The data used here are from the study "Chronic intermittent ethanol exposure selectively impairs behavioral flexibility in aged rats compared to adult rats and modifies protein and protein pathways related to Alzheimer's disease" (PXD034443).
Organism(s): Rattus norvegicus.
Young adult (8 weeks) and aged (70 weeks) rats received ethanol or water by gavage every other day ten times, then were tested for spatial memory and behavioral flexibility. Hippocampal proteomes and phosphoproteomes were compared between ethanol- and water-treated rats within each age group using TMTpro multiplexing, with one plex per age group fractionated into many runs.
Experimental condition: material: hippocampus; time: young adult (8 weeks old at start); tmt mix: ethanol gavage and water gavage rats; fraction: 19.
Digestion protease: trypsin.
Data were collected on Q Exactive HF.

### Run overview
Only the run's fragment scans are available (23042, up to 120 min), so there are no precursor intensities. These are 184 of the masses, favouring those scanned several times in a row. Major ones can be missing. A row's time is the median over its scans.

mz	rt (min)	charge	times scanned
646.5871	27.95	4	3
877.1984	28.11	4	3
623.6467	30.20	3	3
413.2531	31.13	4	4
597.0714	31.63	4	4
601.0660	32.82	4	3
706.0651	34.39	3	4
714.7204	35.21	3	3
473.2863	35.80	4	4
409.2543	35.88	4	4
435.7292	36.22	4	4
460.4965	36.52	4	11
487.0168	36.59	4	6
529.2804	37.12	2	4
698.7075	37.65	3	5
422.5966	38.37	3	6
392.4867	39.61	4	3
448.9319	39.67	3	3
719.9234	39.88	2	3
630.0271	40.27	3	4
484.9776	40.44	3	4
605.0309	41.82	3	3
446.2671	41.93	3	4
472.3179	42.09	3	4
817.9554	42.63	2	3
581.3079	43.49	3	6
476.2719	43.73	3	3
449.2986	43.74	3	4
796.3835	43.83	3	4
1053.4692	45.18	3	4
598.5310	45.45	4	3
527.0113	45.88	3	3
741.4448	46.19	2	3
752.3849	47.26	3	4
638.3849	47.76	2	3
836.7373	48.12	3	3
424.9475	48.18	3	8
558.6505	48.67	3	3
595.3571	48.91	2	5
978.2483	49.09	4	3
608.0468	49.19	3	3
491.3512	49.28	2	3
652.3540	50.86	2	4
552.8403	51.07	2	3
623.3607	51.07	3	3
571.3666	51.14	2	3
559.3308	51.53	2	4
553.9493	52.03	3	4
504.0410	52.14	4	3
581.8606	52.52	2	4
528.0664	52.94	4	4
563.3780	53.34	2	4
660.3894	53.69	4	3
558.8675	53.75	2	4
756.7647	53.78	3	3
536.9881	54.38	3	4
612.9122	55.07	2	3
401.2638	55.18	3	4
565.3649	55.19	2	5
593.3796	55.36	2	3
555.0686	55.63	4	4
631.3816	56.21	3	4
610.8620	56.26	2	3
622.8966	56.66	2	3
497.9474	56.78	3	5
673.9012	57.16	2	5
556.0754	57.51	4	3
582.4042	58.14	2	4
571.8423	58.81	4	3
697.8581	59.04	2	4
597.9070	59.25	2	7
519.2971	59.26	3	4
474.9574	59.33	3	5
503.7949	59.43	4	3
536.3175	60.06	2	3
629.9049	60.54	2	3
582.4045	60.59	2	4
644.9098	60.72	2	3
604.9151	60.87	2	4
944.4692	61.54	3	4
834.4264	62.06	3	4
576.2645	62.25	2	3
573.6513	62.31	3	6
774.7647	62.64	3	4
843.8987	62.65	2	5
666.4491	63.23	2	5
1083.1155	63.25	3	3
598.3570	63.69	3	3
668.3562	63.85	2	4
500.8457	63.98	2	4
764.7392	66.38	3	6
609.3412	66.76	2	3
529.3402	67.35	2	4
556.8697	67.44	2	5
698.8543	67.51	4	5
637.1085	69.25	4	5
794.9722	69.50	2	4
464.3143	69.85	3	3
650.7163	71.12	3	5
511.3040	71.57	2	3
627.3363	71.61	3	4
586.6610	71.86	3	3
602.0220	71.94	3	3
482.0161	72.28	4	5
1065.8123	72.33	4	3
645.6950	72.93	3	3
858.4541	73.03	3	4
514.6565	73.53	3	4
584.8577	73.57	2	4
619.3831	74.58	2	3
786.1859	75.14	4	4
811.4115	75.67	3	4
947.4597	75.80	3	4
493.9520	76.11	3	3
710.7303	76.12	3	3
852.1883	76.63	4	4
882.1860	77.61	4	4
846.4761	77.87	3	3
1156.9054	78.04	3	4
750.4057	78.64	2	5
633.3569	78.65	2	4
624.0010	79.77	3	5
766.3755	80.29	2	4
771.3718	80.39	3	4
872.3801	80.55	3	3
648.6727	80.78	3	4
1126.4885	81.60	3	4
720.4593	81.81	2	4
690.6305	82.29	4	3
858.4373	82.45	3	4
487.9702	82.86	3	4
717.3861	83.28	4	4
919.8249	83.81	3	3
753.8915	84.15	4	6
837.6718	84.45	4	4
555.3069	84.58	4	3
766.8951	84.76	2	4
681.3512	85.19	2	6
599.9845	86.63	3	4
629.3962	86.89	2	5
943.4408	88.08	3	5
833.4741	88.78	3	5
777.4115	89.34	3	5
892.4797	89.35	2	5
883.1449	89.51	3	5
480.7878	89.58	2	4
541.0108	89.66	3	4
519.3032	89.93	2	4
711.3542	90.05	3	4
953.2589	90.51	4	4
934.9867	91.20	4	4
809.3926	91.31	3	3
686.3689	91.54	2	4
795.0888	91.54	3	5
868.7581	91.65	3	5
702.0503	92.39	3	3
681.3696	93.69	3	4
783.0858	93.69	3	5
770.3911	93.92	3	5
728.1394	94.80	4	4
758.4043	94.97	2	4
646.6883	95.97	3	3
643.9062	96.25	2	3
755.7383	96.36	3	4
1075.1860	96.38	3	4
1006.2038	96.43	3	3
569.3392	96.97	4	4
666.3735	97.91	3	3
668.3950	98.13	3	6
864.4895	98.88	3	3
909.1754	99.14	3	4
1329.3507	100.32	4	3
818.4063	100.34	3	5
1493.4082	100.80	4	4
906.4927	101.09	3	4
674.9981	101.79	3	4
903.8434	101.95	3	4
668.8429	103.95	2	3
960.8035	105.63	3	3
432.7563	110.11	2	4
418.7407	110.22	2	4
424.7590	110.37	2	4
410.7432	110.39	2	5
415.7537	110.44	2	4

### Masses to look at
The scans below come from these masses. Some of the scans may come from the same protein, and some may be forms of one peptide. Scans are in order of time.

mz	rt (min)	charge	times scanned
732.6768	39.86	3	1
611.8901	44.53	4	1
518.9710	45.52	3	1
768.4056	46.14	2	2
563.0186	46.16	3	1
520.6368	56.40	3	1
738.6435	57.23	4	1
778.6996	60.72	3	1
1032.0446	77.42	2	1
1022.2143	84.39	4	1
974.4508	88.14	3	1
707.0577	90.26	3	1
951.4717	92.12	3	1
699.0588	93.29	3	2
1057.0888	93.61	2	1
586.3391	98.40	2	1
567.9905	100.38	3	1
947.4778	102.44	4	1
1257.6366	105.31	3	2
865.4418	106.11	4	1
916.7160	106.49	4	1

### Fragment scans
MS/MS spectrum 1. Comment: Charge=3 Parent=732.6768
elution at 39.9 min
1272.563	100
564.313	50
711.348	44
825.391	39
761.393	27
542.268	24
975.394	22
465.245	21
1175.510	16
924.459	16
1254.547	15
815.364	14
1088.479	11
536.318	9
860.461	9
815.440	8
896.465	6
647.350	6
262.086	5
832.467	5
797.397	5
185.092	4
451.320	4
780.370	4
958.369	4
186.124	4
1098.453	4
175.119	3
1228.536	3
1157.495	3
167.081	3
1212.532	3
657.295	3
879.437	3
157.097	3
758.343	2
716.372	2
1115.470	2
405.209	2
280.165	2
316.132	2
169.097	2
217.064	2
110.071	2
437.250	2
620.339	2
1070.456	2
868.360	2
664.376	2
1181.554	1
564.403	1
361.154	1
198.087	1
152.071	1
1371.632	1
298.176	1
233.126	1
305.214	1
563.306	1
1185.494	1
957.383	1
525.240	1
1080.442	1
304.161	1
Proposed sequence: [TMTpro]-C[Carbamidomethyl]VM[Oxidation]NVPSLC[Carbamidomethyl]GTDHTER
Estimated confidence: very strong, 99%
Could also be: nothing close
From: Protein kinase C beta type (Prkcb, P68403)
Ions assigned: imm(H) at 110.071, int. PS-CO at 157.097, int. PS-H2O at 167.081, y1 at 175.119, int. PS at 185.092, int. M[Oxidation]N at 262.086, int. PSL-H2O at 280.165, int. PSL at 298.176, y2 at 304.161, whole tag at 305.214, int. VM[Oxidation]N at 361.154, y3 at 405.209, a1 at 437.250, b1 at 465.245, y4-NH3 at 525.240, a2 at 536.318, y4 at 542.268, b2 at 564.313, b3-CH4SO at 647.350, y5 at 657.295, b3 at 711.348, y6 at 758.343, b4-CH4SO at 761.393, a4 at 797.397, y7 at 815.364, b4 at 825.391, b5-CH4SO at 860.461, a5 at 896.465, b5 at 924.459, y8-H2O at 957.383, y8-NH3 at 958.369, y8 at 975.394, y9 at 1088.479, y10-H2O at 1157.495, y10 at 1175.510, y11-H2O at 1254.547, y11 at 1272.563, y12 at 1371.632

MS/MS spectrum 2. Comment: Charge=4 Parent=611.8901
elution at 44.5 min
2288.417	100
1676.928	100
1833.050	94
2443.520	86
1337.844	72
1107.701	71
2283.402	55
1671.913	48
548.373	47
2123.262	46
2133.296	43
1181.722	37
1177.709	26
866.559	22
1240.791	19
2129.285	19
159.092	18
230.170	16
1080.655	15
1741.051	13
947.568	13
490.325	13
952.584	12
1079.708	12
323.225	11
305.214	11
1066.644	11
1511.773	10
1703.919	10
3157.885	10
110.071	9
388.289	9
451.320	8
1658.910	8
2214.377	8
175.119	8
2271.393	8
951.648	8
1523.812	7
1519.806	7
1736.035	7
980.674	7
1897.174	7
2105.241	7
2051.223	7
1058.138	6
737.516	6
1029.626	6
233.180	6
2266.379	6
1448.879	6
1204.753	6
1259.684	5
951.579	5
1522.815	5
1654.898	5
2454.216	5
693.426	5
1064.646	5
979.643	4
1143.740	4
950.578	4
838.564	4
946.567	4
Proposed sequence: [TMTpro]-K[TMTpro]EIQPPYK[TMTpro]PK[TMTpro]
Estimated confidence: very strong, 99%
Could also be: nothing close
From: Protein kinase C beta type (Prkcb, P68403)
Ions assigned: whole tag at 305.214, y1 at 451.320, b3^2 at 490.325, y2 at 548.373, int. PYK[TMTpro] at 693.426, b1 at 737.516, a2 at 838.564, b2 at 866.559, a3 at 951.648, b3 at 979.643, y3 at 980.674, a4 at 1079.708, b4 at 1107.701, y4 at 1143.740, b5 at 1204.753, y5 at 1240.791, y6 at 1337.844, y7-NH3 at 1448.879, b8 at 1897.174

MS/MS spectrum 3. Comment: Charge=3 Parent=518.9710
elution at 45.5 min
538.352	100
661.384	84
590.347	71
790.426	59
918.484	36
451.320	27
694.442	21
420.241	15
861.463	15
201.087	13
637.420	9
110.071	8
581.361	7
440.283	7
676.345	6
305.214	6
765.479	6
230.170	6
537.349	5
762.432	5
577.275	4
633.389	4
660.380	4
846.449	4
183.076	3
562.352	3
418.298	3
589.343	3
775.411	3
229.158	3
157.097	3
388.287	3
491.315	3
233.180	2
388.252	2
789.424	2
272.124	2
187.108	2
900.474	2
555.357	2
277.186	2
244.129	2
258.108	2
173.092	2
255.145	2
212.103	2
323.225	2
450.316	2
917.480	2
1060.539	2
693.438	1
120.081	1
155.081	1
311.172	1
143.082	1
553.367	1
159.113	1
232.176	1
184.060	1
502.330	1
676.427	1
Proposed sequence: [TMTpro]-DVAAEAGVSK[TMTpro]
Estimated confidence: very strong, 99%
Could also be: nothing close
From: Cartilage acidic protein 1 (Crtac1, A0A096MJG4)
Ions assigned: int. AA at 143.082, int. GV at 157.097, int. VS-CO at 159.113, int. AE-CO at 173.092, int. AE-H2O at 183.076, int. VS at 187.108, int. AE at 201.087, int. GVS at 244.129, int. EAG at 258.108, int. AAE at 272.124, whole tag at 305.214, b1 at 420.241, y1 at 451.320, a2 at 491.315, y2 at 538.352, a3 at 562.352, b3 at 590.347, a4 at 633.389, y3 at 637.420, b4 at 661.384, y4-H2O at 676.427, y4 at 694.442, a5 at 762.432, y5 at 765.479, b5 at 790.426, b6 at 861.463, b7-H2O at 900.474, b7 at 918.484

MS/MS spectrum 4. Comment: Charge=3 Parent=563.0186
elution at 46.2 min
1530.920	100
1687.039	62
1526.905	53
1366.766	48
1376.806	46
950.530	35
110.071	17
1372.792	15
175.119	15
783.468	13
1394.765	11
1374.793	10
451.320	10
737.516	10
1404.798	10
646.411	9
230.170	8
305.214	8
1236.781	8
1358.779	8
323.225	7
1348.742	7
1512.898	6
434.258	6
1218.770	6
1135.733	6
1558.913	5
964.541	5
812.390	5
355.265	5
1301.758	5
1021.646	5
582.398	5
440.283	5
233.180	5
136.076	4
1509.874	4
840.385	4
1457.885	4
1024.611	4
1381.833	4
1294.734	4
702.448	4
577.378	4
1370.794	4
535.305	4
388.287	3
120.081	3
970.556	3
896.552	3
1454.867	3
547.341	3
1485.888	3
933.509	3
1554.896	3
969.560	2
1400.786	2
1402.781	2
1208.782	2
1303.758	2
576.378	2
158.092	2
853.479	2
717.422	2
Proposed sequence: [TMTpro]-K[TMTpro]PSTITYLR
Estimated confidence: very strong, 99%
Could also be: nothing close
From: Transmembrane protein 69 (Tmem69, B1WBX2)
Ions assigned: imm(Y) at 136.076, y1-NH3 at 158.092, y1 at 175.119, whole tag at 305.214, b1 at 737.516, y7 at 853.479, y8-NH3 at 933.509, y8 at 950.530, b5 at 1135.733, a6 at 1208.782, b6-H2O at 1218.770, b6 at 1236.781, b7-H2O at 1381.833, precursor at 1687.039

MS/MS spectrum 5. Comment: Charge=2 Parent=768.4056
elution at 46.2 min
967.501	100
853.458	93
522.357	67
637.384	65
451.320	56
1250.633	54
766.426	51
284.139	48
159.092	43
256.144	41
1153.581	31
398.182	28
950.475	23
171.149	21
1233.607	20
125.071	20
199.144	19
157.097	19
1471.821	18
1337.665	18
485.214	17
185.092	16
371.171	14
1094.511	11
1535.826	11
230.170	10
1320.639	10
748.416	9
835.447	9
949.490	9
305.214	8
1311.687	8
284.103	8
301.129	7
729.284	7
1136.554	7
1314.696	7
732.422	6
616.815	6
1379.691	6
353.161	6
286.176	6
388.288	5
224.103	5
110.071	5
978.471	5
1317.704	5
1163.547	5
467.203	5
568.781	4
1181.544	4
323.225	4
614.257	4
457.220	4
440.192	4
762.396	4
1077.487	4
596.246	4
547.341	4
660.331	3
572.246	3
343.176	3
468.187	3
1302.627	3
Proposed sequence: VVSPWNSEDAK[TMTpro]
Estimated confidence: very strong, 99%
Could also be: nothing close
From: Pyruvate dehydrogenase E1 component subunit beta, mitochondrial (Pdhb, P49432)
Ions assigned: int. SP-CO at 157.097, imm(W) at 159.092, a2 at 171.149, int. SP at 185.092, b2 at 199.144, int. PW-CO at 256.144, int. PW at 284.139, b3 at 286.176, int. WN at 301.129, whole tag at 305.214, int. SPW-H2O at 353.161, int. SPW at 371.171, int. PWN at 398.182, y1 at 451.320, int. SPWN at 485.214, y2 at 522.357, y7-NH3^2 at 568.781, int. PWNSE at 614.257, y8-H2O^2 at 616.815, y3 at 637.384, y9-H2O^2 at 660.331, int. PWNSED at 729.284, y4-H2O at 748.416, y4 at 766.426, y5-H2O at 835.447, y5 at 853.458, y6-H2O at 949.490, y6-NH3 at 950.475, y6 at 967.501, y7-NH3 at 1136.554, y7 at 1153.581, y8-NH3 at 1233.607, y8 at 1250.633, y9-NH3 at 1320.639, y9 at 1337.665

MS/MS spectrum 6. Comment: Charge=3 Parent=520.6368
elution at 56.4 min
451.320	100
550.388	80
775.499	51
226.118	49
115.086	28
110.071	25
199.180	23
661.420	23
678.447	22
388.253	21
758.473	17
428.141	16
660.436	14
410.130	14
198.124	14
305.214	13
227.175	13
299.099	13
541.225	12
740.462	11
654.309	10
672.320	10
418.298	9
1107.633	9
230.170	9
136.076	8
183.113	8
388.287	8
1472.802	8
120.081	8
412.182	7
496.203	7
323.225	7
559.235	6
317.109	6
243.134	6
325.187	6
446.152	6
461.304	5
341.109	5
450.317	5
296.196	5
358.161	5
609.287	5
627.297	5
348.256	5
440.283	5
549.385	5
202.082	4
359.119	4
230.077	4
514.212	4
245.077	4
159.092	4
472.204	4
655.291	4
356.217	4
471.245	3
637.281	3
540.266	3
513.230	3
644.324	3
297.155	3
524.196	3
Proposed sequence: ILEDNSIPQVK[TMTpro]
Estimated confidence: very strong, 99%
Could also be: nothing close
From: Pyruvate dehydrogenase E1 component subunit beta, mitochondrial (Pdhb, P49432)
Ions assigned: int. PQ-CO at 198.124, a2 at 199.180, int. NS at 202.082, int. PQ at 226.118, b2 at 227.175, int. DN at 230.077, int. LE at 243.134, int. ED at 245.077, int. DNS-H2O at 299.099, whole tag at 305.214, int. DNS at 317.109, int. PQV at 325.187, int. EDN-H2O at 341.109, b3 at 356.217, int. LED at 358.161, int. EDN at 359.119, y4^2 at 388.253, int. EDNS at 446.152, y1 at 451.320, b4 at 471.245, int. LEDN at 472.204, y2 at 550.388, a6 at 644.324, b6-H2O at 654.309, b6-NH3 at 655.291, y3-H2O at 660.436, y3-NH3 at 661.420, b6 at 672.320, y3 at 678.447, y4-NH3 at 758.473, y4 at 775.499

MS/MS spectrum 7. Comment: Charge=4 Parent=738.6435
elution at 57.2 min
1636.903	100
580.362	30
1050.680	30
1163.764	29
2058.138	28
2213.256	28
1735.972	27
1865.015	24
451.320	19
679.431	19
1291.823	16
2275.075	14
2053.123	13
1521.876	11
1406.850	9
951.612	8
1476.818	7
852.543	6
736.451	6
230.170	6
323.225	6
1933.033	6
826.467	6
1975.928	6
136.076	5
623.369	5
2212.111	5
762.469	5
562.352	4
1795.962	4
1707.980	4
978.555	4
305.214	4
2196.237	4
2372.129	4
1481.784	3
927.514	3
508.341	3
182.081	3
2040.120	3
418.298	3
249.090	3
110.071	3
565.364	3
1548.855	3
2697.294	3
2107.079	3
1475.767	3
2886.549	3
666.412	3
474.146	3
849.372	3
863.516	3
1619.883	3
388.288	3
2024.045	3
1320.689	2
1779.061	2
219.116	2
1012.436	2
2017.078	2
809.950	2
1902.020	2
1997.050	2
Proposed sequence: [TMTpro]-K[TMTpro]DVVIQDDDVEC[Carbamidomethyl]TM[Oxidation]VEK[TMTpro]
Estimated confidence: very strong, 99%
Could also be: nothing close
From: Protein kinase C beta type (Prkcb, P68403) (or a close relative)
Ions assigned: int. TM[Oxidation] at 249.090, whole tag at 305.214, y1 at 451.320, int. QDDD at 474.146, y2-H2O at 562.352, y2 at 580.362, y3 at 679.431, y4-CH4SO at 762.469, b9-H2O^2 at 809.950, y4 at 826.467, b2 at 852.543, y5-CH4SO at 863.516, y5 at 927.514, b3 at 951.612, b4 at 1050.680, b5 at 1163.764, b6 at 1291.823, b7 at 1406.850, b8 at 1521.876, b9-NH3 at 1619.883, b9 at 1636.903, a10 at 1707.980, b10 at 1735.972, b11 at 1865.015

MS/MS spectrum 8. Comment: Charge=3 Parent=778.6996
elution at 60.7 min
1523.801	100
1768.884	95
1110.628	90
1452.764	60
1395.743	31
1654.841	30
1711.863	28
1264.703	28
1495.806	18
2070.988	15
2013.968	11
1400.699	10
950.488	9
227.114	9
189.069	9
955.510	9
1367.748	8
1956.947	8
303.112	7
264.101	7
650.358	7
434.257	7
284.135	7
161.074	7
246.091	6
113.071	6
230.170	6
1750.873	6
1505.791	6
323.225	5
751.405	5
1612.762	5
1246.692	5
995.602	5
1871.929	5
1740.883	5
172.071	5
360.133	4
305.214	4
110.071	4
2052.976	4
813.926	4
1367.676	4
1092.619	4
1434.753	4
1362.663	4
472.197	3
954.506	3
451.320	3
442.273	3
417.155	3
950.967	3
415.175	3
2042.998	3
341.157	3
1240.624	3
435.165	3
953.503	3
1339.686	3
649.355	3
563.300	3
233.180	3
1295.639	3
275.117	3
Proposed sequence: [TMTpro]-EEK[TMTpro]DPGMGAMGGMGGGMGG
Estimated confidence: very strong, 99%
Could also be: nothing close
From: 60 kDa heat shock protein, mitochondrial (Hspd1, P63039)
Ions assigned: int. GM-CO at 161.074, int. GGG at 172.071, int. GM at 189.069, y3-H2O at 246.091, y3 at 264.101, y4-H2O at 303.112, whole tag at 305.214, b1 at 434.257, y6 at 435.165, b2 at 563.300, b3 at 995.602, b4-H2O at 1092.619, b4 at 1110.628, b6-H2O at 1246.692, b6 at 1264.703, a7 at 1367.748, b7 at 1395.743, b8-H2O at 1434.753, b8 at 1452.764, a9 at 1495.806, b9-H2O at 1505.791, b9 at 1523.801, b10 at 1654.841, b11 at 1711.863, a12 at 1740.883, b12-H2O at 1750.873, b12 at 1768.884, b14 at 1956.947, b15 at 2013.968, a16 at 2042.998, b16-H2O at 2052.976, b16 at 2070.988

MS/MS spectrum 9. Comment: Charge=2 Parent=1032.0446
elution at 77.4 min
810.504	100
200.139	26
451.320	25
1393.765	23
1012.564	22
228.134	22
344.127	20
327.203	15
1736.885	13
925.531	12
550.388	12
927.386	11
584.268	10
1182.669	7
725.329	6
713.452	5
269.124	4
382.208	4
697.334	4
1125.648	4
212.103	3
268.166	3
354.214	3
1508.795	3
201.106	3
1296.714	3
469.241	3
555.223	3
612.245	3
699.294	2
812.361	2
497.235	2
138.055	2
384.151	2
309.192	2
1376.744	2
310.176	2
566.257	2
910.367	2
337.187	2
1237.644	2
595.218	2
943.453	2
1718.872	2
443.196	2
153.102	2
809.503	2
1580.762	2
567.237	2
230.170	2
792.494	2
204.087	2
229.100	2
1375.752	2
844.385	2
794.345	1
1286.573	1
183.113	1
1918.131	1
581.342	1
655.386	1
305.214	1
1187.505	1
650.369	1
Proposed sequence: NLVPMDPNGLSDPYVK[TMTpro]
Estimated confidence: very strong, 99%
Could also be: nothing close
From: Protein kinase C beta type (Prkcb, P68403)
Ions assigned: a2 at 200.139, int. PM-CO at 201.106, int. PN at 212.103, b2 at 228.134, int. PM at 229.100, int. PNG at 269.124, whole tag at 305.214, b3-H2O at 309.192, b3-NH3 at 310.176, b3 at 327.203, int. PMD at 344.127, int. PNGL at 382.208, int. DPNG at 384.151, int. VPMD at 443.196, y1 at 451.320, int. PNGLS at 469.241, y2 at 550.388, int. PMDPN at 555.223, int. PNGLSD at 584.268, int. PMDPNG at 612.245, y3 at 713.452, y4-H2O at 792.494, y4 at 810.504, y5 at 925.531, y6 at 1012.564, y7 at 1125.648, y8 at 1182.669, y9 at 1296.714, y10-H2O at 1375.752, y10-NH3 at 1376.744, y10 at 1393.765, y11 at 1508.795, y13-H2O at 1718.872, y13 at 1736.885

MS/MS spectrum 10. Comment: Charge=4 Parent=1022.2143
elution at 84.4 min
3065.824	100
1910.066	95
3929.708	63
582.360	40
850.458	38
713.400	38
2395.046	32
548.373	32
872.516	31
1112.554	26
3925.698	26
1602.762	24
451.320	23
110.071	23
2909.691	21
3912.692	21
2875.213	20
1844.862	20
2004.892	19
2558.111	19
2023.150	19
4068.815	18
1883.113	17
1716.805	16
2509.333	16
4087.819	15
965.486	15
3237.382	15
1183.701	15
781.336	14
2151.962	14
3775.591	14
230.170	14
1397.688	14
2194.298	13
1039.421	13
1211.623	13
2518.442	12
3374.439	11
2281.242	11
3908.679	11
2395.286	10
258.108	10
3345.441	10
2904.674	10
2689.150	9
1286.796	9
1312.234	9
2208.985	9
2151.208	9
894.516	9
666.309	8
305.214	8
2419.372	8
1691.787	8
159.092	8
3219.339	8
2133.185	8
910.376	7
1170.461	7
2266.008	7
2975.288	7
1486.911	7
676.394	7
Proposed sequence: [TMTpro]-MDDDEEMK[TMTpro]NQC[Carbamidomethyl]FGGEYMGEVFDHMMK[TMTpro]
Estimated confidence: very strong, 99%
Could also be: nothing close
From: ubiquitinyl hydrolase 1 (Usp9x, A0A0G2K2C7)
Ions assigned: imm(H) at 110.071, whole tag at 305.214, y1 at 451.320, y2 at 582.360, b3 at 666.309, y3 at 713.400, b4 at 781.336, y4 at 850.458, b5 at 910.376, y5 at 965.486, b6 at 1039.421, y6 at 1112.554, b7 at 1170.461, y7 at 1211.623, y9 at 1397.688, b8 at 1602.762, y11 at 1691.787, b9 at 1716.805, b10 at 1844.862, b11 at 2004.892, b12 at 2151.962, b13 at 2208.985, b14 at 2266.008, b15 at 2395.046, b16 at 2558.111, b17 at 2689.150, b19 at 2875.213, b22-NH3 at 3219.339

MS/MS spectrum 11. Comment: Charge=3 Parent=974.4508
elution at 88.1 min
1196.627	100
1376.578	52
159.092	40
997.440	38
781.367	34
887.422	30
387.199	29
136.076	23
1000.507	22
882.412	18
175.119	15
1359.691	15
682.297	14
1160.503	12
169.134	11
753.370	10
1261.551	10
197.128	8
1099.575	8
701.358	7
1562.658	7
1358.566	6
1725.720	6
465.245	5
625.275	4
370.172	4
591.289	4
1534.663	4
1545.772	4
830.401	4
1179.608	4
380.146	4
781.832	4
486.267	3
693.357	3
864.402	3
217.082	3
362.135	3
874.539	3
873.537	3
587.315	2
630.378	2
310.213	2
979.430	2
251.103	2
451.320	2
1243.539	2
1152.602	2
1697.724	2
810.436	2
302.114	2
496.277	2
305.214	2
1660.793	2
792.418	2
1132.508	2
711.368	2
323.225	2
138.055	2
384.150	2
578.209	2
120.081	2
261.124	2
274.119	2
Proposed sequence: [TMTpro]-C[Carbamidomethyl]C[Carbamidomethyl]GVTDYTDWYPVLGENTVPDR
Estimated confidence: very strong, 99%
Could also be: nothing close
From: Tetraspanin-9 (Tspan9, A6ILZ1)
Ions assigned: imm(Y) at 136.076, imm(W) at 159.092, int. PV-CO at 169.134, y1 at 175.119, int. PV at 197.128, int. TD at 217.082, int. YP at 261.124, int. DW-CO at 274.119, int. DW at 302.114, whole tag at 305.214, int. PVL at 310.213, int. TDY-H2O at 362.135, y3-NH3 at 370.172, int. TDY at 380.146, y3 at 387.199, b1 at 465.245, y4 at 486.267, int. PVLGE at 496.277, y5 at 587.315, b2 at 625.275, b3 at 682.297, y6 at 701.358, a4 at 753.370, b4 at 781.367, y7 at 830.401, b5-H2O at 864.402, b5 at 882.412, y8 at 887.422, b6-H2O at 979.430, b6 at 997.440, y9 at 1000.507, y10 at 1099.575, a7 at 1132.508, b7 at 1160.503, y11-NH3 at 1179.608, y11 at 1196.627, b8-H2O at 1243.539, b8 at 1261.551, b9-H2O at 1358.566, y12 at 1359.691, b9 at 1376.578, a10 at 1534.663, y13 at 1545.772, b10 at 1562.658, y14 at 1660.793, a11 at 1697.724, b11 at 1725.720

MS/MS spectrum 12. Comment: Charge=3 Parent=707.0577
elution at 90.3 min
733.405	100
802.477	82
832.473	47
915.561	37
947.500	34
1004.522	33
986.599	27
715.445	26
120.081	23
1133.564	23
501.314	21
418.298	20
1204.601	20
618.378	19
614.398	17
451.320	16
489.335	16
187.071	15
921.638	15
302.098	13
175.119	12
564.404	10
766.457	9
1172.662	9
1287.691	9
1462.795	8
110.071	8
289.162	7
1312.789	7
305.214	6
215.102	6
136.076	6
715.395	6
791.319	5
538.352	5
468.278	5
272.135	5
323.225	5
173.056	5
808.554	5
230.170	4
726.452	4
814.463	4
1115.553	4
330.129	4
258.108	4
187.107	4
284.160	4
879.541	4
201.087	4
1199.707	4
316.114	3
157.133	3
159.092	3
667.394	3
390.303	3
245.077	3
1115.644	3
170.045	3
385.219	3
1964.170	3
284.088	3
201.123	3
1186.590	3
Proposed sequence: [TMTpro]-IAEDVDGEALSTLVLNR
Estimated confidence: very strong, 99%
Could also be: nothing close
From: 60 kDa heat shock protein, mitochondrial (Hspd1, P63039)
Ions assigned: int. DG at 173.056, y1 at 175.119, int. GE at 187.071, int. DV-CO at 187.107, int. AE at 201.087, int. LS at 201.123, int. DV at 215.102, int. ED at 245.077, int. GEA at 258.108, y2-NH3 at 272.135, int. DGE-H2O at 284.088, y2 at 289.162, int. DGE at 302.098, whole tag at 305.214, int. AED at 316.114, int. DVD at 330.129, y3-NH3 at 385.219, a1 at 390.303, b1 at 418.298, b2 at 489.335, y4 at 501.314, y5 at 614.398, b3 at 618.378, b4-H2O at 715.395, y6 at 715.445, b4 at 733.405, y7 at 802.477, b5-H2O at 814.463, b5 at 832.473, y8 at 915.561, b6 at 947.500, y9 at 986.599, b7 at 1004.522, b8-H2O at 1115.553, y10 at 1115.644, b8 at 1133.564, y11 at 1172.662, b9-H2O at 1186.590, b9 at 1204.601, y12 at 1287.691

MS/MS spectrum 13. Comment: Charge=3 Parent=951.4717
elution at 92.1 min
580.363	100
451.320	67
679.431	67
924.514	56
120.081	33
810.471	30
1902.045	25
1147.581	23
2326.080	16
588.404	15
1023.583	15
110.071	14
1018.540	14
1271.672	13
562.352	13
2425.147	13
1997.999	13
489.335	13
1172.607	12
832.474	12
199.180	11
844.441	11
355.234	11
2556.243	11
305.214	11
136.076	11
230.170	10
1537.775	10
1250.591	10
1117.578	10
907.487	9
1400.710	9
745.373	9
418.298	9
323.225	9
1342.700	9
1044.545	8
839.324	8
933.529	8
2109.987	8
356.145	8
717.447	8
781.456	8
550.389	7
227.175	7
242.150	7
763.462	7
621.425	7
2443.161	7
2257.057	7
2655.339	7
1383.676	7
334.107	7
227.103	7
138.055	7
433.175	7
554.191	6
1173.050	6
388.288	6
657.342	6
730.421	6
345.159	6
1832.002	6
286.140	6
Proposed sequence: ILQSSSEVGYDAM[Oxidation]LGDFVNMVEK[TMTpro]
Estimated confidence: very strong, 99%
Could also be: nothing close
From: 60 kDa heat shock protein, mitochondrial (Hspd1, P63039)
Ions assigned: imm(F) at 120.081, imm(Y) at 136.076, a2 at 199.180, b2 at 227.175, int. LQ at 242.150, int. EVG at 286.140, whole tag at 305.214, int. DAM[Oxidation] at 334.107, int. VNM at 345.159, b3 at 355.234, int. M[Oxidation]LGD at 433.175, y1 at 451.320, y2-H2O at 562.352, y2 at 580.363, y3 at 679.431, b7 at 745.373, y4 at 810.471, b8 at 844.441, y5-NH3 at 907.487, y5 at 924.514, y6 at 1023.583, b12 at 1250.591, y9 at 1342.700, b20-CH4SO at 2109.987

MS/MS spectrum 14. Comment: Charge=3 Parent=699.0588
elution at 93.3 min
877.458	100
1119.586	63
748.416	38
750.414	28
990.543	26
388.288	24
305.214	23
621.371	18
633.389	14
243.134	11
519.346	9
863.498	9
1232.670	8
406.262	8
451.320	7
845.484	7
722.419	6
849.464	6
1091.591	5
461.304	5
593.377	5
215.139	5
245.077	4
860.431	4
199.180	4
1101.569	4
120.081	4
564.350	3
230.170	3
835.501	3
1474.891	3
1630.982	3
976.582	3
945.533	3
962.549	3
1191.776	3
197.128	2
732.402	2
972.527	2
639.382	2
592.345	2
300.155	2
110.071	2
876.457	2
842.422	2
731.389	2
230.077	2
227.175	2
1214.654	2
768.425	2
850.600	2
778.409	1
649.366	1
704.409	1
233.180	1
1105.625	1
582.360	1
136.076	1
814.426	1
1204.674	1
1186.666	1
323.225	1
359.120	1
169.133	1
Proposed sequence: not identified

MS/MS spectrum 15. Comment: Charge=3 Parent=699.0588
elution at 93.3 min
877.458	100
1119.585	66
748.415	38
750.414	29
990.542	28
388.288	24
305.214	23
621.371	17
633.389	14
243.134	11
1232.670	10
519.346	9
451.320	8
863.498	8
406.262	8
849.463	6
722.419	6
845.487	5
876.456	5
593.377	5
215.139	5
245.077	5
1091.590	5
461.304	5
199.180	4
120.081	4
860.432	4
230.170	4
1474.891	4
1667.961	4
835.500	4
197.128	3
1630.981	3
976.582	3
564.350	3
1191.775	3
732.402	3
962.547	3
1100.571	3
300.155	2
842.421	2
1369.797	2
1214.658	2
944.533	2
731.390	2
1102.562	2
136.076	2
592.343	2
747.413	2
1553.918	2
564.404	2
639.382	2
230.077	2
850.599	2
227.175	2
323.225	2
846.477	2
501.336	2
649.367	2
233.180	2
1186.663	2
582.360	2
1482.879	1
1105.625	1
Proposed sequence: [TMTpro]-TLNDELEIIE[Dehydrated]GMK[TMTpro]
Estimated confidence: moderate, 80%
Could also be: something else (very weak, 20%)
From: 60 kDa heat shock protein, mitochondrial (Hspd1, P63039), if the peptide is right
Ions assigned: int. II-CO at 199.180, int. EL-CO at 215.139, int. II at 227.175, int. ND at 230.077, int. EL at 243.134, int. DE at 245.077, whole tag at 305.214, b1 at 406.262, y1 at 451.320, b2-H2O at 501.336, b2 at 519.346, y2-H2O at 564.350, y2 at 582.360, y3-H2O at 621.371, b3 at 633.389, y3 at 639.382, b4-NH3 at 731.390, y4-H2O at 732.402, b4 at 748.415, y4 at 750.414, y5-H2O at 845.487, y5-NH3 at 846.477, a5 at 849.463, b5-NH3 at 860.432, y5 at 863.498, b5 at 877.458, a6 at 962.547, y6 at 976.582, b6 at 990.542, a7 at 1091.590, b7-NH3 at 1102.562, y7 at 1105.625, b7 at 1119.585, b8-H2O at 1214.658, b8 at 1232.670

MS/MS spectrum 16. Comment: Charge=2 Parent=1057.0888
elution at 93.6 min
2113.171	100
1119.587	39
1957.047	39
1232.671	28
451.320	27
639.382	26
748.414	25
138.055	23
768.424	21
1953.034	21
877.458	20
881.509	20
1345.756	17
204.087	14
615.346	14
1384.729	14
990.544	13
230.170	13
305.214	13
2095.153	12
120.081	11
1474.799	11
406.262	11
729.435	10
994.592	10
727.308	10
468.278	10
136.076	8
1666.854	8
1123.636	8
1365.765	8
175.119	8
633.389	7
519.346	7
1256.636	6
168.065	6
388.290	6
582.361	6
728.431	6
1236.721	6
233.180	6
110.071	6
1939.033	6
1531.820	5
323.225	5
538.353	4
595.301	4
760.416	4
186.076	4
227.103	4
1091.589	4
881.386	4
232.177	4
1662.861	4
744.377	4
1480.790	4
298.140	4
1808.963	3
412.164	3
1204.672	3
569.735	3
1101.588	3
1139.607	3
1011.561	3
Proposed sequence: [TMTpro]-TLNDELEIIEGMK[TMTpro]
Estimated confidence: very strong, 99%
Could also be: nothing close
From: 60 kDa heat shock protein, mitochondrial (Hspd1, P63039)
Ions assigned: whole tag at 305.214, b1 at 406.262, y1 at 451.320, b2 at 519.346, y2 at 582.361, b3 at 633.389, y3 at 639.382, b4 at 748.414, y4 at 768.424, b5 at 877.458, y5 at 881.509, b6 at 990.544, y6 at 994.592, a7 at 1091.589, b7 at 1119.587, y7 at 1123.636, a8 at 1204.672, b8 at 1232.671, y8 at 1236.721, b9 at 1345.756, y9 at 1365.765, b10 at 1474.799, y10 at 1480.790, b11 at 1531.820, b12 at 1662.861, precursor at 2113.171

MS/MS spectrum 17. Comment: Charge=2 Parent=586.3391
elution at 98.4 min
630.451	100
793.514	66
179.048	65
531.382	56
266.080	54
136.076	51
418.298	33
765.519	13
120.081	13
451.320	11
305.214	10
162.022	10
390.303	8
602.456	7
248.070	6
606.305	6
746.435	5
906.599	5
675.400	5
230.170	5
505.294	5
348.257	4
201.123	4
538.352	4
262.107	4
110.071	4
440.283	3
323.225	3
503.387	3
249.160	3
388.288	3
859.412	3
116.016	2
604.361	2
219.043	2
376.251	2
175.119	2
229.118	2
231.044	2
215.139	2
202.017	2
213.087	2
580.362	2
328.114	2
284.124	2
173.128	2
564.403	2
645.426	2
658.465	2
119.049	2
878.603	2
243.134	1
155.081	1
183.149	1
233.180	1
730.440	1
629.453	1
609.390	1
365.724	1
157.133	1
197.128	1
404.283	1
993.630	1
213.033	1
Proposed sequence: [TMTpro]-LLVYISC[Carbamidomethyl]
Estimated confidence: very strong, 98%
Could also be: nothing close
From: VPS8 subunit of CORVET complex (Vps8, A0A8I5XWN5)
Ions assigned: imm(Y) at 136.076, int. IS-CO at 173.128, y1 at 179.048, int. IS at 201.123, y2-H2O at 248.070, y2 at 266.080, whole tag at 305.214, a1 at 390.303, b1 at 418.298, a2 at 503.387, b2 at 531.382, a3 at 602.456, b3 at 630.451, a4 at 765.519, b4 at 793.514, a5 at 878.603, b5 at 906.599, b6 at 993.630

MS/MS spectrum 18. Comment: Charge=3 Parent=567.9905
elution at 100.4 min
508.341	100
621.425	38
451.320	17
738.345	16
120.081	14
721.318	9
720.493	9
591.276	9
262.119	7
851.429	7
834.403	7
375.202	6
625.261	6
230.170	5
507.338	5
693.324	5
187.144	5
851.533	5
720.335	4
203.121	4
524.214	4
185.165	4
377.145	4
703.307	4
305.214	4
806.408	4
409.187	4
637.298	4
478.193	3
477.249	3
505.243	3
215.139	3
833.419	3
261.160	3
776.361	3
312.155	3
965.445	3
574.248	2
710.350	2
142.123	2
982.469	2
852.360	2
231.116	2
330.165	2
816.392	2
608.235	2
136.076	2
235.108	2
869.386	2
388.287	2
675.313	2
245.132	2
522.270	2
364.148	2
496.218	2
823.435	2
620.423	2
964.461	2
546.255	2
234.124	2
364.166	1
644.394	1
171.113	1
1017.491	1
Proposed sequence: LTDFNFLMVLGK[TMTpro]
Estimated confidence: very strong, 99%
Could also be: nothing close
From: Protein kinase C beta type (Prkcb, P68403) (or a close relative)
Ions assigned: imm(F) at 120.081, int. LG at 171.113, a2 at 187.144, int. MV-CO at 203.121, b2 at 215.139, int. MV at 231.116, int. FN-CO at 234.124, int. LM at 245.132, int. FL at 261.160, int. FN at 262.119, whole tag at 305.214, b3-H2O at 312.155, b3 at 330.165, int. TDF at 364.148, int. NFL at 375.202, int. DFN at 377.145, int. FNF at 409.187, y1 at 451.320, int. TDFN at 478.193, y2 at 508.341, int. FNFL at 522.270, int. DFNF at 524.214, b5-NH3 at 574.248, b5 at 591.276, y3 at 621.425, a6 at 710.350, b6-H2O at 720.335, y4 at 720.493, b6-NH3 at 721.318, b6 at 738.345, a7 at 823.435, b7-H2O at 833.419, b7-NH3 at 834.403, b7 at 851.429, y5 at 851.533, b8-H2O at 964.461, b8-NH3 at 965.445, b8 at 982.469

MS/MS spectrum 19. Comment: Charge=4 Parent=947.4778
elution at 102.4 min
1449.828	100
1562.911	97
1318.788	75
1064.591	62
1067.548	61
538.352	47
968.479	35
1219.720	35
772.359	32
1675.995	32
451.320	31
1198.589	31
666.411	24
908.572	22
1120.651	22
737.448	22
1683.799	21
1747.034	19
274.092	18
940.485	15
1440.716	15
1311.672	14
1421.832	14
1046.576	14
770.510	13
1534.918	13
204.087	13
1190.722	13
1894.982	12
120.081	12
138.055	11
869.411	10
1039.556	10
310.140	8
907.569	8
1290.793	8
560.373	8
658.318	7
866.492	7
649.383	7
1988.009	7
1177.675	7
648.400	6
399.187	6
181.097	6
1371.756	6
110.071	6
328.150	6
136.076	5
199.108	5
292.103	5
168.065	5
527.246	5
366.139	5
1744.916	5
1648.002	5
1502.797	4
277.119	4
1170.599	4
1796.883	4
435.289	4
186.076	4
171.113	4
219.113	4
Proposed sequence: SAIRDDNPVVMLENELM[Oxidation]YGVAFELPTEAQSK[TMTpro]
Estimated confidence: very strong, 99%
Could also be: nothing close
From: Pyruvate dehydrogenase E1 component subunit beta, mitochondrial (Pdhb, P49432)
Ions assigned: imm(F) at 120.081, imm(Y) at 136.076, int. VA at 171.113, int. PT-H2O at 181.097, int. PT at 199.108, int. AF at 219.113, int. FE at 277.119, int. PTE-H2O at 310.140, int. PTE at 328.150, int. PTEA at 399.187, y1 at 451.320, int. PTEAQ at 527.246, y2 at 538.352, y3-H2O at 648.400, y3-NH3 at 649.383, b6 at 658.318, y3 at 666.411, y4 at 737.448, b7 at 772.359, y5 at 866.492, b8 at 869.411, a9 at 940.485, b9 at 968.479, a10 at 1039.556, y7-H2O at 1046.576, y7 at 1064.591, b10 at 1067.548, a11 at 1170.599, y8 at 1177.675, b11 at 1198.589, b12 at 1311.672, b13 at 1440.716, b15 at 1683.799, b16 at 1796.883

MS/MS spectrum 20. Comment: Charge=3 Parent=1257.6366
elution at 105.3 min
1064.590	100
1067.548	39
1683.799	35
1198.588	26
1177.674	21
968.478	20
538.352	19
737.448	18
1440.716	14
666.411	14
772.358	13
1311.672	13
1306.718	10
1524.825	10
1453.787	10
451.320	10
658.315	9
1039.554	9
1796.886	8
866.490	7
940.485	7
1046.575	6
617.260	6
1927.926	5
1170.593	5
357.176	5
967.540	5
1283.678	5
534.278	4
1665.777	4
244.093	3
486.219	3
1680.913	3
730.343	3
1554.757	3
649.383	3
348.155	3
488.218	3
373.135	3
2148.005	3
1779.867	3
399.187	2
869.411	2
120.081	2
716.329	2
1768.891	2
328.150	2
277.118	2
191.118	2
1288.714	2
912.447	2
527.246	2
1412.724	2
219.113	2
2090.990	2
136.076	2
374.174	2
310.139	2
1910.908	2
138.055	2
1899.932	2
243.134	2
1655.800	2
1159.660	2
Compared with scan 19, this peptide measures about 15.99 Da lighter. The peaks in common include scan 19's b16, y1, y2, y3, y4, y5, y7 and y8.
Proposed sequence: SAIRDDNPVVMLENELMYGVAFELPTEAQSK[TMTpro]
Estimated confidence: very strong, 99%
Could also be: nothing close
From: Pyruvate dehydrogenase E1 component subunit beta, mitochondrial (Pdhb, P49432)
Ions assigned: imm(F) at 120.081, imm(Y) at 136.076, int. AF-CO at 191.118, int. AF at 219.113, int. LE at 243.134, int. EN at 244.093, int. FE at 277.118, int. PTE-H2O at 310.139, int. PTE at 328.150, int. AFE at 348.155, int. LEN at 357.176, int. ENE at 373.135, int. MLE at 374.174, int. PTEA at 399.187, y1 at 451.320, int. LENE at 486.219, int. MLEN at 488.218, int. PTEAQ at 527.246, b10^2 at 534.278, y2 at 538.352, y3-NH3 at 649.383, b6 at 658.315, y3 at 666.411, y4 at 737.448, b7 at 772.358, y5 at 866.490, b8 at 869.411, a9 at 940.485, y6 at 967.540, b9 at 968.478, a10 at 1039.554, y7-H2O at 1046.575, y7 at 1064.590, b10 at 1067.548, y8-H2O at 1159.660, a11 at 1170.593, y8 at 1177.674, b11 at 1198.588, a12 at 1283.678, y9-H2O at 1288.714, y9 at 1306.718, b12 at 1311.672, a13 at 1412.724, b13 at 1440.716, y10 at 1453.787, y11 at 1524.825, b14 at 1554.757, a15 at 1655.800, b15-H2O at 1665.777, y13 at 1680.913, b15 at 1683.799, a16 at 1768.891, b16-NH3 at 1779.867, b16 at 1796.886, a17 at 1899.932, b17-NH3 at 1910.908, b17 at 1927.926, b18 at 2090.990, b19 at 2148.005

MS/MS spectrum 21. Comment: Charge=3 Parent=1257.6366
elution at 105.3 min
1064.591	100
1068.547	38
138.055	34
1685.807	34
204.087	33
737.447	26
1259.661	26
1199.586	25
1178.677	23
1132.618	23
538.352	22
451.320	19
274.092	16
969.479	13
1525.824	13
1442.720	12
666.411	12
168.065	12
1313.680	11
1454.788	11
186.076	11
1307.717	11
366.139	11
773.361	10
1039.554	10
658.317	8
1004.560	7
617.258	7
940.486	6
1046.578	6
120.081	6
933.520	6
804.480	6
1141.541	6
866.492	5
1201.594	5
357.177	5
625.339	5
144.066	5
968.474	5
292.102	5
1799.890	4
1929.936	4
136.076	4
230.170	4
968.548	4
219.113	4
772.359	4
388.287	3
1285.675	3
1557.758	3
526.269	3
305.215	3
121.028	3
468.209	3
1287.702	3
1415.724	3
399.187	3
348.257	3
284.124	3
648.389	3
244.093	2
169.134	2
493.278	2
The same precursor as scan 20 and at about the same time. Recurring here: that scan's b7, b9, y1, y2, y3, y4, y5 and y7.
Proposed sequence: SAIRDDNPVVMLENELMYGVAFELPTEAQSK[TMTpro]
Estimated confidence: strong, 90%
Could also be: nothing close
From: Pyruvate dehydrogenase E1 component subunit beta, mitochondrial (Pdhb, P49432)
Ions assigned: imm(F) at 120.081, imm(Y) at 136.076, whole tag at 305.215, int. LEN at 357.177, int. PTEA at 399.187, y1 at 451.320, y2 at 538.352, b6 at 658.317, y3 at 666.411, y4 at 737.447, b7 at 772.359, y5 at 866.492, a9 at 940.486, b9 at 968.474, y7-H2O at 1046.578, y7 at 1064.591

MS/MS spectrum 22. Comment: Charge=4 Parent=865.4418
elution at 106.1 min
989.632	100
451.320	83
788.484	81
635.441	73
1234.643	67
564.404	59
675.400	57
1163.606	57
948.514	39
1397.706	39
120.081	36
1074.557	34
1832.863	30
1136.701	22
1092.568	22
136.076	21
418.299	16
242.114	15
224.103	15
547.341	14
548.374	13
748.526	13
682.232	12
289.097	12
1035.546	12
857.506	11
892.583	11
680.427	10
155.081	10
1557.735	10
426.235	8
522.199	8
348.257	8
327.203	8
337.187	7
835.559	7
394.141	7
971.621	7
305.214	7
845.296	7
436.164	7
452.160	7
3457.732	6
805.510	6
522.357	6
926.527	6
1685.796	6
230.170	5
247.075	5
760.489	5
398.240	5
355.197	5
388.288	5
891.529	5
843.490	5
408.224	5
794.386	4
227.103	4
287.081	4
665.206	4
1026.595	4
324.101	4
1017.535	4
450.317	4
Proposed sequence: [TMTpro]-IEQLC[Carbamidomethyl]SGAAYC[Carbamidomethyl]QFMDMLFPGSIALK[TMTpro]
Estimated confidence: very strong, 99%
Could also be: nothing close
From: Microtubule-associated protein RP/EB family member 1 (Mapre1, Q66HR2)
Ions assigned: imm(F) at 120.081, imm(Y) at 136.076, int. PG at 155.081, int. PGS-H2O at 224.103, int. PGS at 242.114, int. MD at 247.075, int. C[Carbamidomethyl]Q at 289.097, whole tag at 305.214, int. YC[Carbamidomethyl] at 324.101, int. PGSI at 355.197, int. FMD at 394.141, b1 at 418.299, int. PGSIA at 426.235, int. C[Carbamidomethyl]QF at 436.164, y1 at 451.320, int. YC[Carbamidomethyl]Q at 452.160, int. QFMD at 522.199, b2 at 547.341, y2 at 564.404, y3 at 635.441, b3 at 675.400, y4 at 748.526, a4 at 760.489, b4 at 788.484, y5 at 835.559, y6 at 892.583, b5 at 948.514, y7-H2O at 971.621, y7 at 989.632, b6-H2O at 1017.535, b6 at 1035.546, b7-H2O at 1074.557, b7 at 1092.568, y8 at 1136.701, b8 at 1163.606, b9 at 1234.643, b10 at 1397.706, b11 at 1557.735, b12 at 1685.796, b13 at 1832.863

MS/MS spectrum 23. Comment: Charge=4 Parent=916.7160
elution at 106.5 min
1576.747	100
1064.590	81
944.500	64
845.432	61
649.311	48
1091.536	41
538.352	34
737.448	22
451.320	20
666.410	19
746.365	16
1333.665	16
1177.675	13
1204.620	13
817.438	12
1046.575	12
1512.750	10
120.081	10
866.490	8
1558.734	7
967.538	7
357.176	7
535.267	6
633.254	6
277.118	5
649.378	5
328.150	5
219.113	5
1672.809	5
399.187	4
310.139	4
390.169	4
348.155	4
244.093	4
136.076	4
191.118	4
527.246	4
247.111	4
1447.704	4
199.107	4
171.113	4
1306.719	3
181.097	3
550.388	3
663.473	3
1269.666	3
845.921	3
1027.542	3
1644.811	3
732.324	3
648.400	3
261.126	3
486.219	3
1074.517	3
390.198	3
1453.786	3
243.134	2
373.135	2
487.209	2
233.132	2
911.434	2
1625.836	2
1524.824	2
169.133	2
Relative to scan 19, the neutral mass is about 123.05 Da lighter. Shared peaks include scan 19's y1, y2, y3, y4, y5, y7 and y8. Moved by the same mass: scan 19's b6 to 535.267 (b2 here), b7 to 649.311 (b3 here), b8 to 746.365 (b4 here), b9 to 845.432 (b5 here), b10 to 944.500 (b6 here).
Proposed sequence: [TMTpro]-DDNPVVM[Oxidation]LENELMYGVAFELPTEAQSK[TMTpro]
Estimated confidence: very strong, 99%
Could also be: nothing close
From: Pyruvate dehydrogenase E1 component subunit beta, mitochondrial (Pdhb, P49432)
Ions assigned: imm(F) at 120.081, imm(Y) at 136.076, int. VA at 171.113, int. PT-H2O at 181.097, int. AF-CO at 191.118, int. PT at 199.107, int. AF at 219.113, int. M[Oxidation]L-CO at 233.132, int. LE at 243.134, int. EN at 244.093, int. VM[Oxidation] at 247.111, int. M[Oxidation]L at 261.126, int. FE at 277.118, int. PTE-H2O at 310.139, int. PTE at 328.150, int. AFE at 348.155, int. LEN at 357.176, int. ENE at 373.135, int. M[Oxidation]LE at 390.169, int. PTEA at 399.187, y1 at 451.320, int. LENE at 486.219, int. PTEAQ at 527.246, b2 at 535.267, y2 at 538.352, y3-H2O at 648.400, b3 at 649.311, y3-NH3 at 649.378, y3 at 666.410, y4 at 737.448, b4 at 746.365, a5 at 817.438, b5 at 845.432, y5 at 866.490, b6 at 944.500, y6 at 967.538, b7-CH4SO at 1027.542, y7-H2O at 1046.575, y7 at 1064.590, b7-NH3 at 1074.517, b7 at 1091.536, y8 at 1177.675, b8 at 1204.620, b9-CH4SO at 1269.666, y9 at 1306.719, b9 at 1333.665, b10 at 1447.704, y10 at 1453.786, b11-CH4SO at 1512.750, y11 at 1524.824, b11-H2O at 1558.734, b11 at 1576.747, b12-CH4SO at 1625.836, b12-NH3 at 1672.809

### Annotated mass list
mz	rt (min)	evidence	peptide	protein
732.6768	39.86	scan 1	[TMTpro]-C[Carbamidomethyl]VM[Oxidation]NVPSLC[Carbamidomethyl]GTDHTER	Prkcb
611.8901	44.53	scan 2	[TMTpro]-K[TMTpro]EIQPPYK[TMTpro]PK[TMTpro]	Prkcb
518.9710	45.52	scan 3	[TMTpro]-DVAAEAGVSK[TMTpro]	Crtac1
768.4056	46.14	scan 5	VVSPWNSEDAK[TMTpro]	Pdhb
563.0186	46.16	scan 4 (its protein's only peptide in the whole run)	[TMTpro]-K[TMTpro]PSTITYLR	Tmem69 (rests on one peptide)
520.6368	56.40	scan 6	ILEDNSIPQVK[TMTpro]	Pdhb
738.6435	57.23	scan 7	[TMTpro]-K[TMTpro]DVVIQDDDVEC[Carbamidomethyl]TM[Oxidation]VEK[TMTpro]	Prkcb (or a close relative)
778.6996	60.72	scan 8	[TMTpro]-EEK[TMTpro]DPGMGAMGGMGGGMGG	Hspd1
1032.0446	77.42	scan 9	NLVPMDPNGLSDPYVK[TMTpro]	Prkcb
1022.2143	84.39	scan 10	[TMTpro]-MDDDEEMK[TMTpro]NQC[Carbamidomethyl]FGGEYMGEVFDHMMK[TMTpro]	Usp9x
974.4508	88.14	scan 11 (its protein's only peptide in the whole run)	[TMTpro]-C[Carbamidomethyl]C[Carbamidomethyl]GVTDYTDWYPVLGENTVPDR	Tspan9 (rests on one peptide)
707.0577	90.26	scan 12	[TMTpro]-IAEDVDGEALSTLVLNR	Hspd1
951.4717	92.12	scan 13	ILQSSSEVGYDAM[Oxidation]LGDFVNMVEK[TMTpro]	Hspd1
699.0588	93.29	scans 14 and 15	[TMTpro]-TLNDELEIIE[Dehydrated]GMK[TMTpro] (uncertain)	Hspd1, if the peptide is right
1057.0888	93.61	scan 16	[TMTpro]-TLNDELEIIEGMK[TMTpro]	Hspd1
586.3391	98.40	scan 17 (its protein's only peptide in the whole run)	[TMTpro]-LLVYISC[Carbamidomethyl]	Vps8 (rests on one peptide)
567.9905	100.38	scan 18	LTDFNFLMVLGK[TMTpro]	Prkcb (or a close relative)
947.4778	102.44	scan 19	SAIRDDNPVVMLENELM[Oxidation]YGVAFELPTEAQSK[TMTpro]	Pdhb
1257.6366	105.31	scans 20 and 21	SAIRDDNPVVMLENELMYGVAFELPTEAQSK[TMTpro]	Pdhb
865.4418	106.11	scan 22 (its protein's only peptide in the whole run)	[TMTpro]-IEQLC[Carbamidomethyl]SGAAYC[Carbamidomethyl]QFMDMLFPGSIALK[TMTpro]	Mapre1 (rests on one peptide)
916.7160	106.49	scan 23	[TMTpro]-DDNPVVM[Oxidation]LENELMYGVAFELPTEAQSK[TMTpro]	Pdhb

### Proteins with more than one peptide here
- Scans 1, 2, 7, 9 and 18: 5 peptides of Protein kinase C beta type (Prkcb, P68403). These scans cover residues 143-158, 182-197, 339-350, 375-391 and 611-620 of its 671 residues. 2 of the peptides could also come from a close relative.
- Scans 5, 6, 19, 20, 21 and 23: 4 peptides of Pyruvate dehydrogenase E1 component subunit beta, mitochondrial (Pdhb, P49432). These scans cover residues 174-184, 189-219 and 337-347 of its 359 residues.
- Scans 8, 12, 13 and 16: 4 peptides of 60 kDa heat shock protein, mitochondrial (Hspd1, P63039). These scans cover residues 206-218, 274-290, 494-516 and 552-570 of its 573 residues. Scan 15 may belong here too.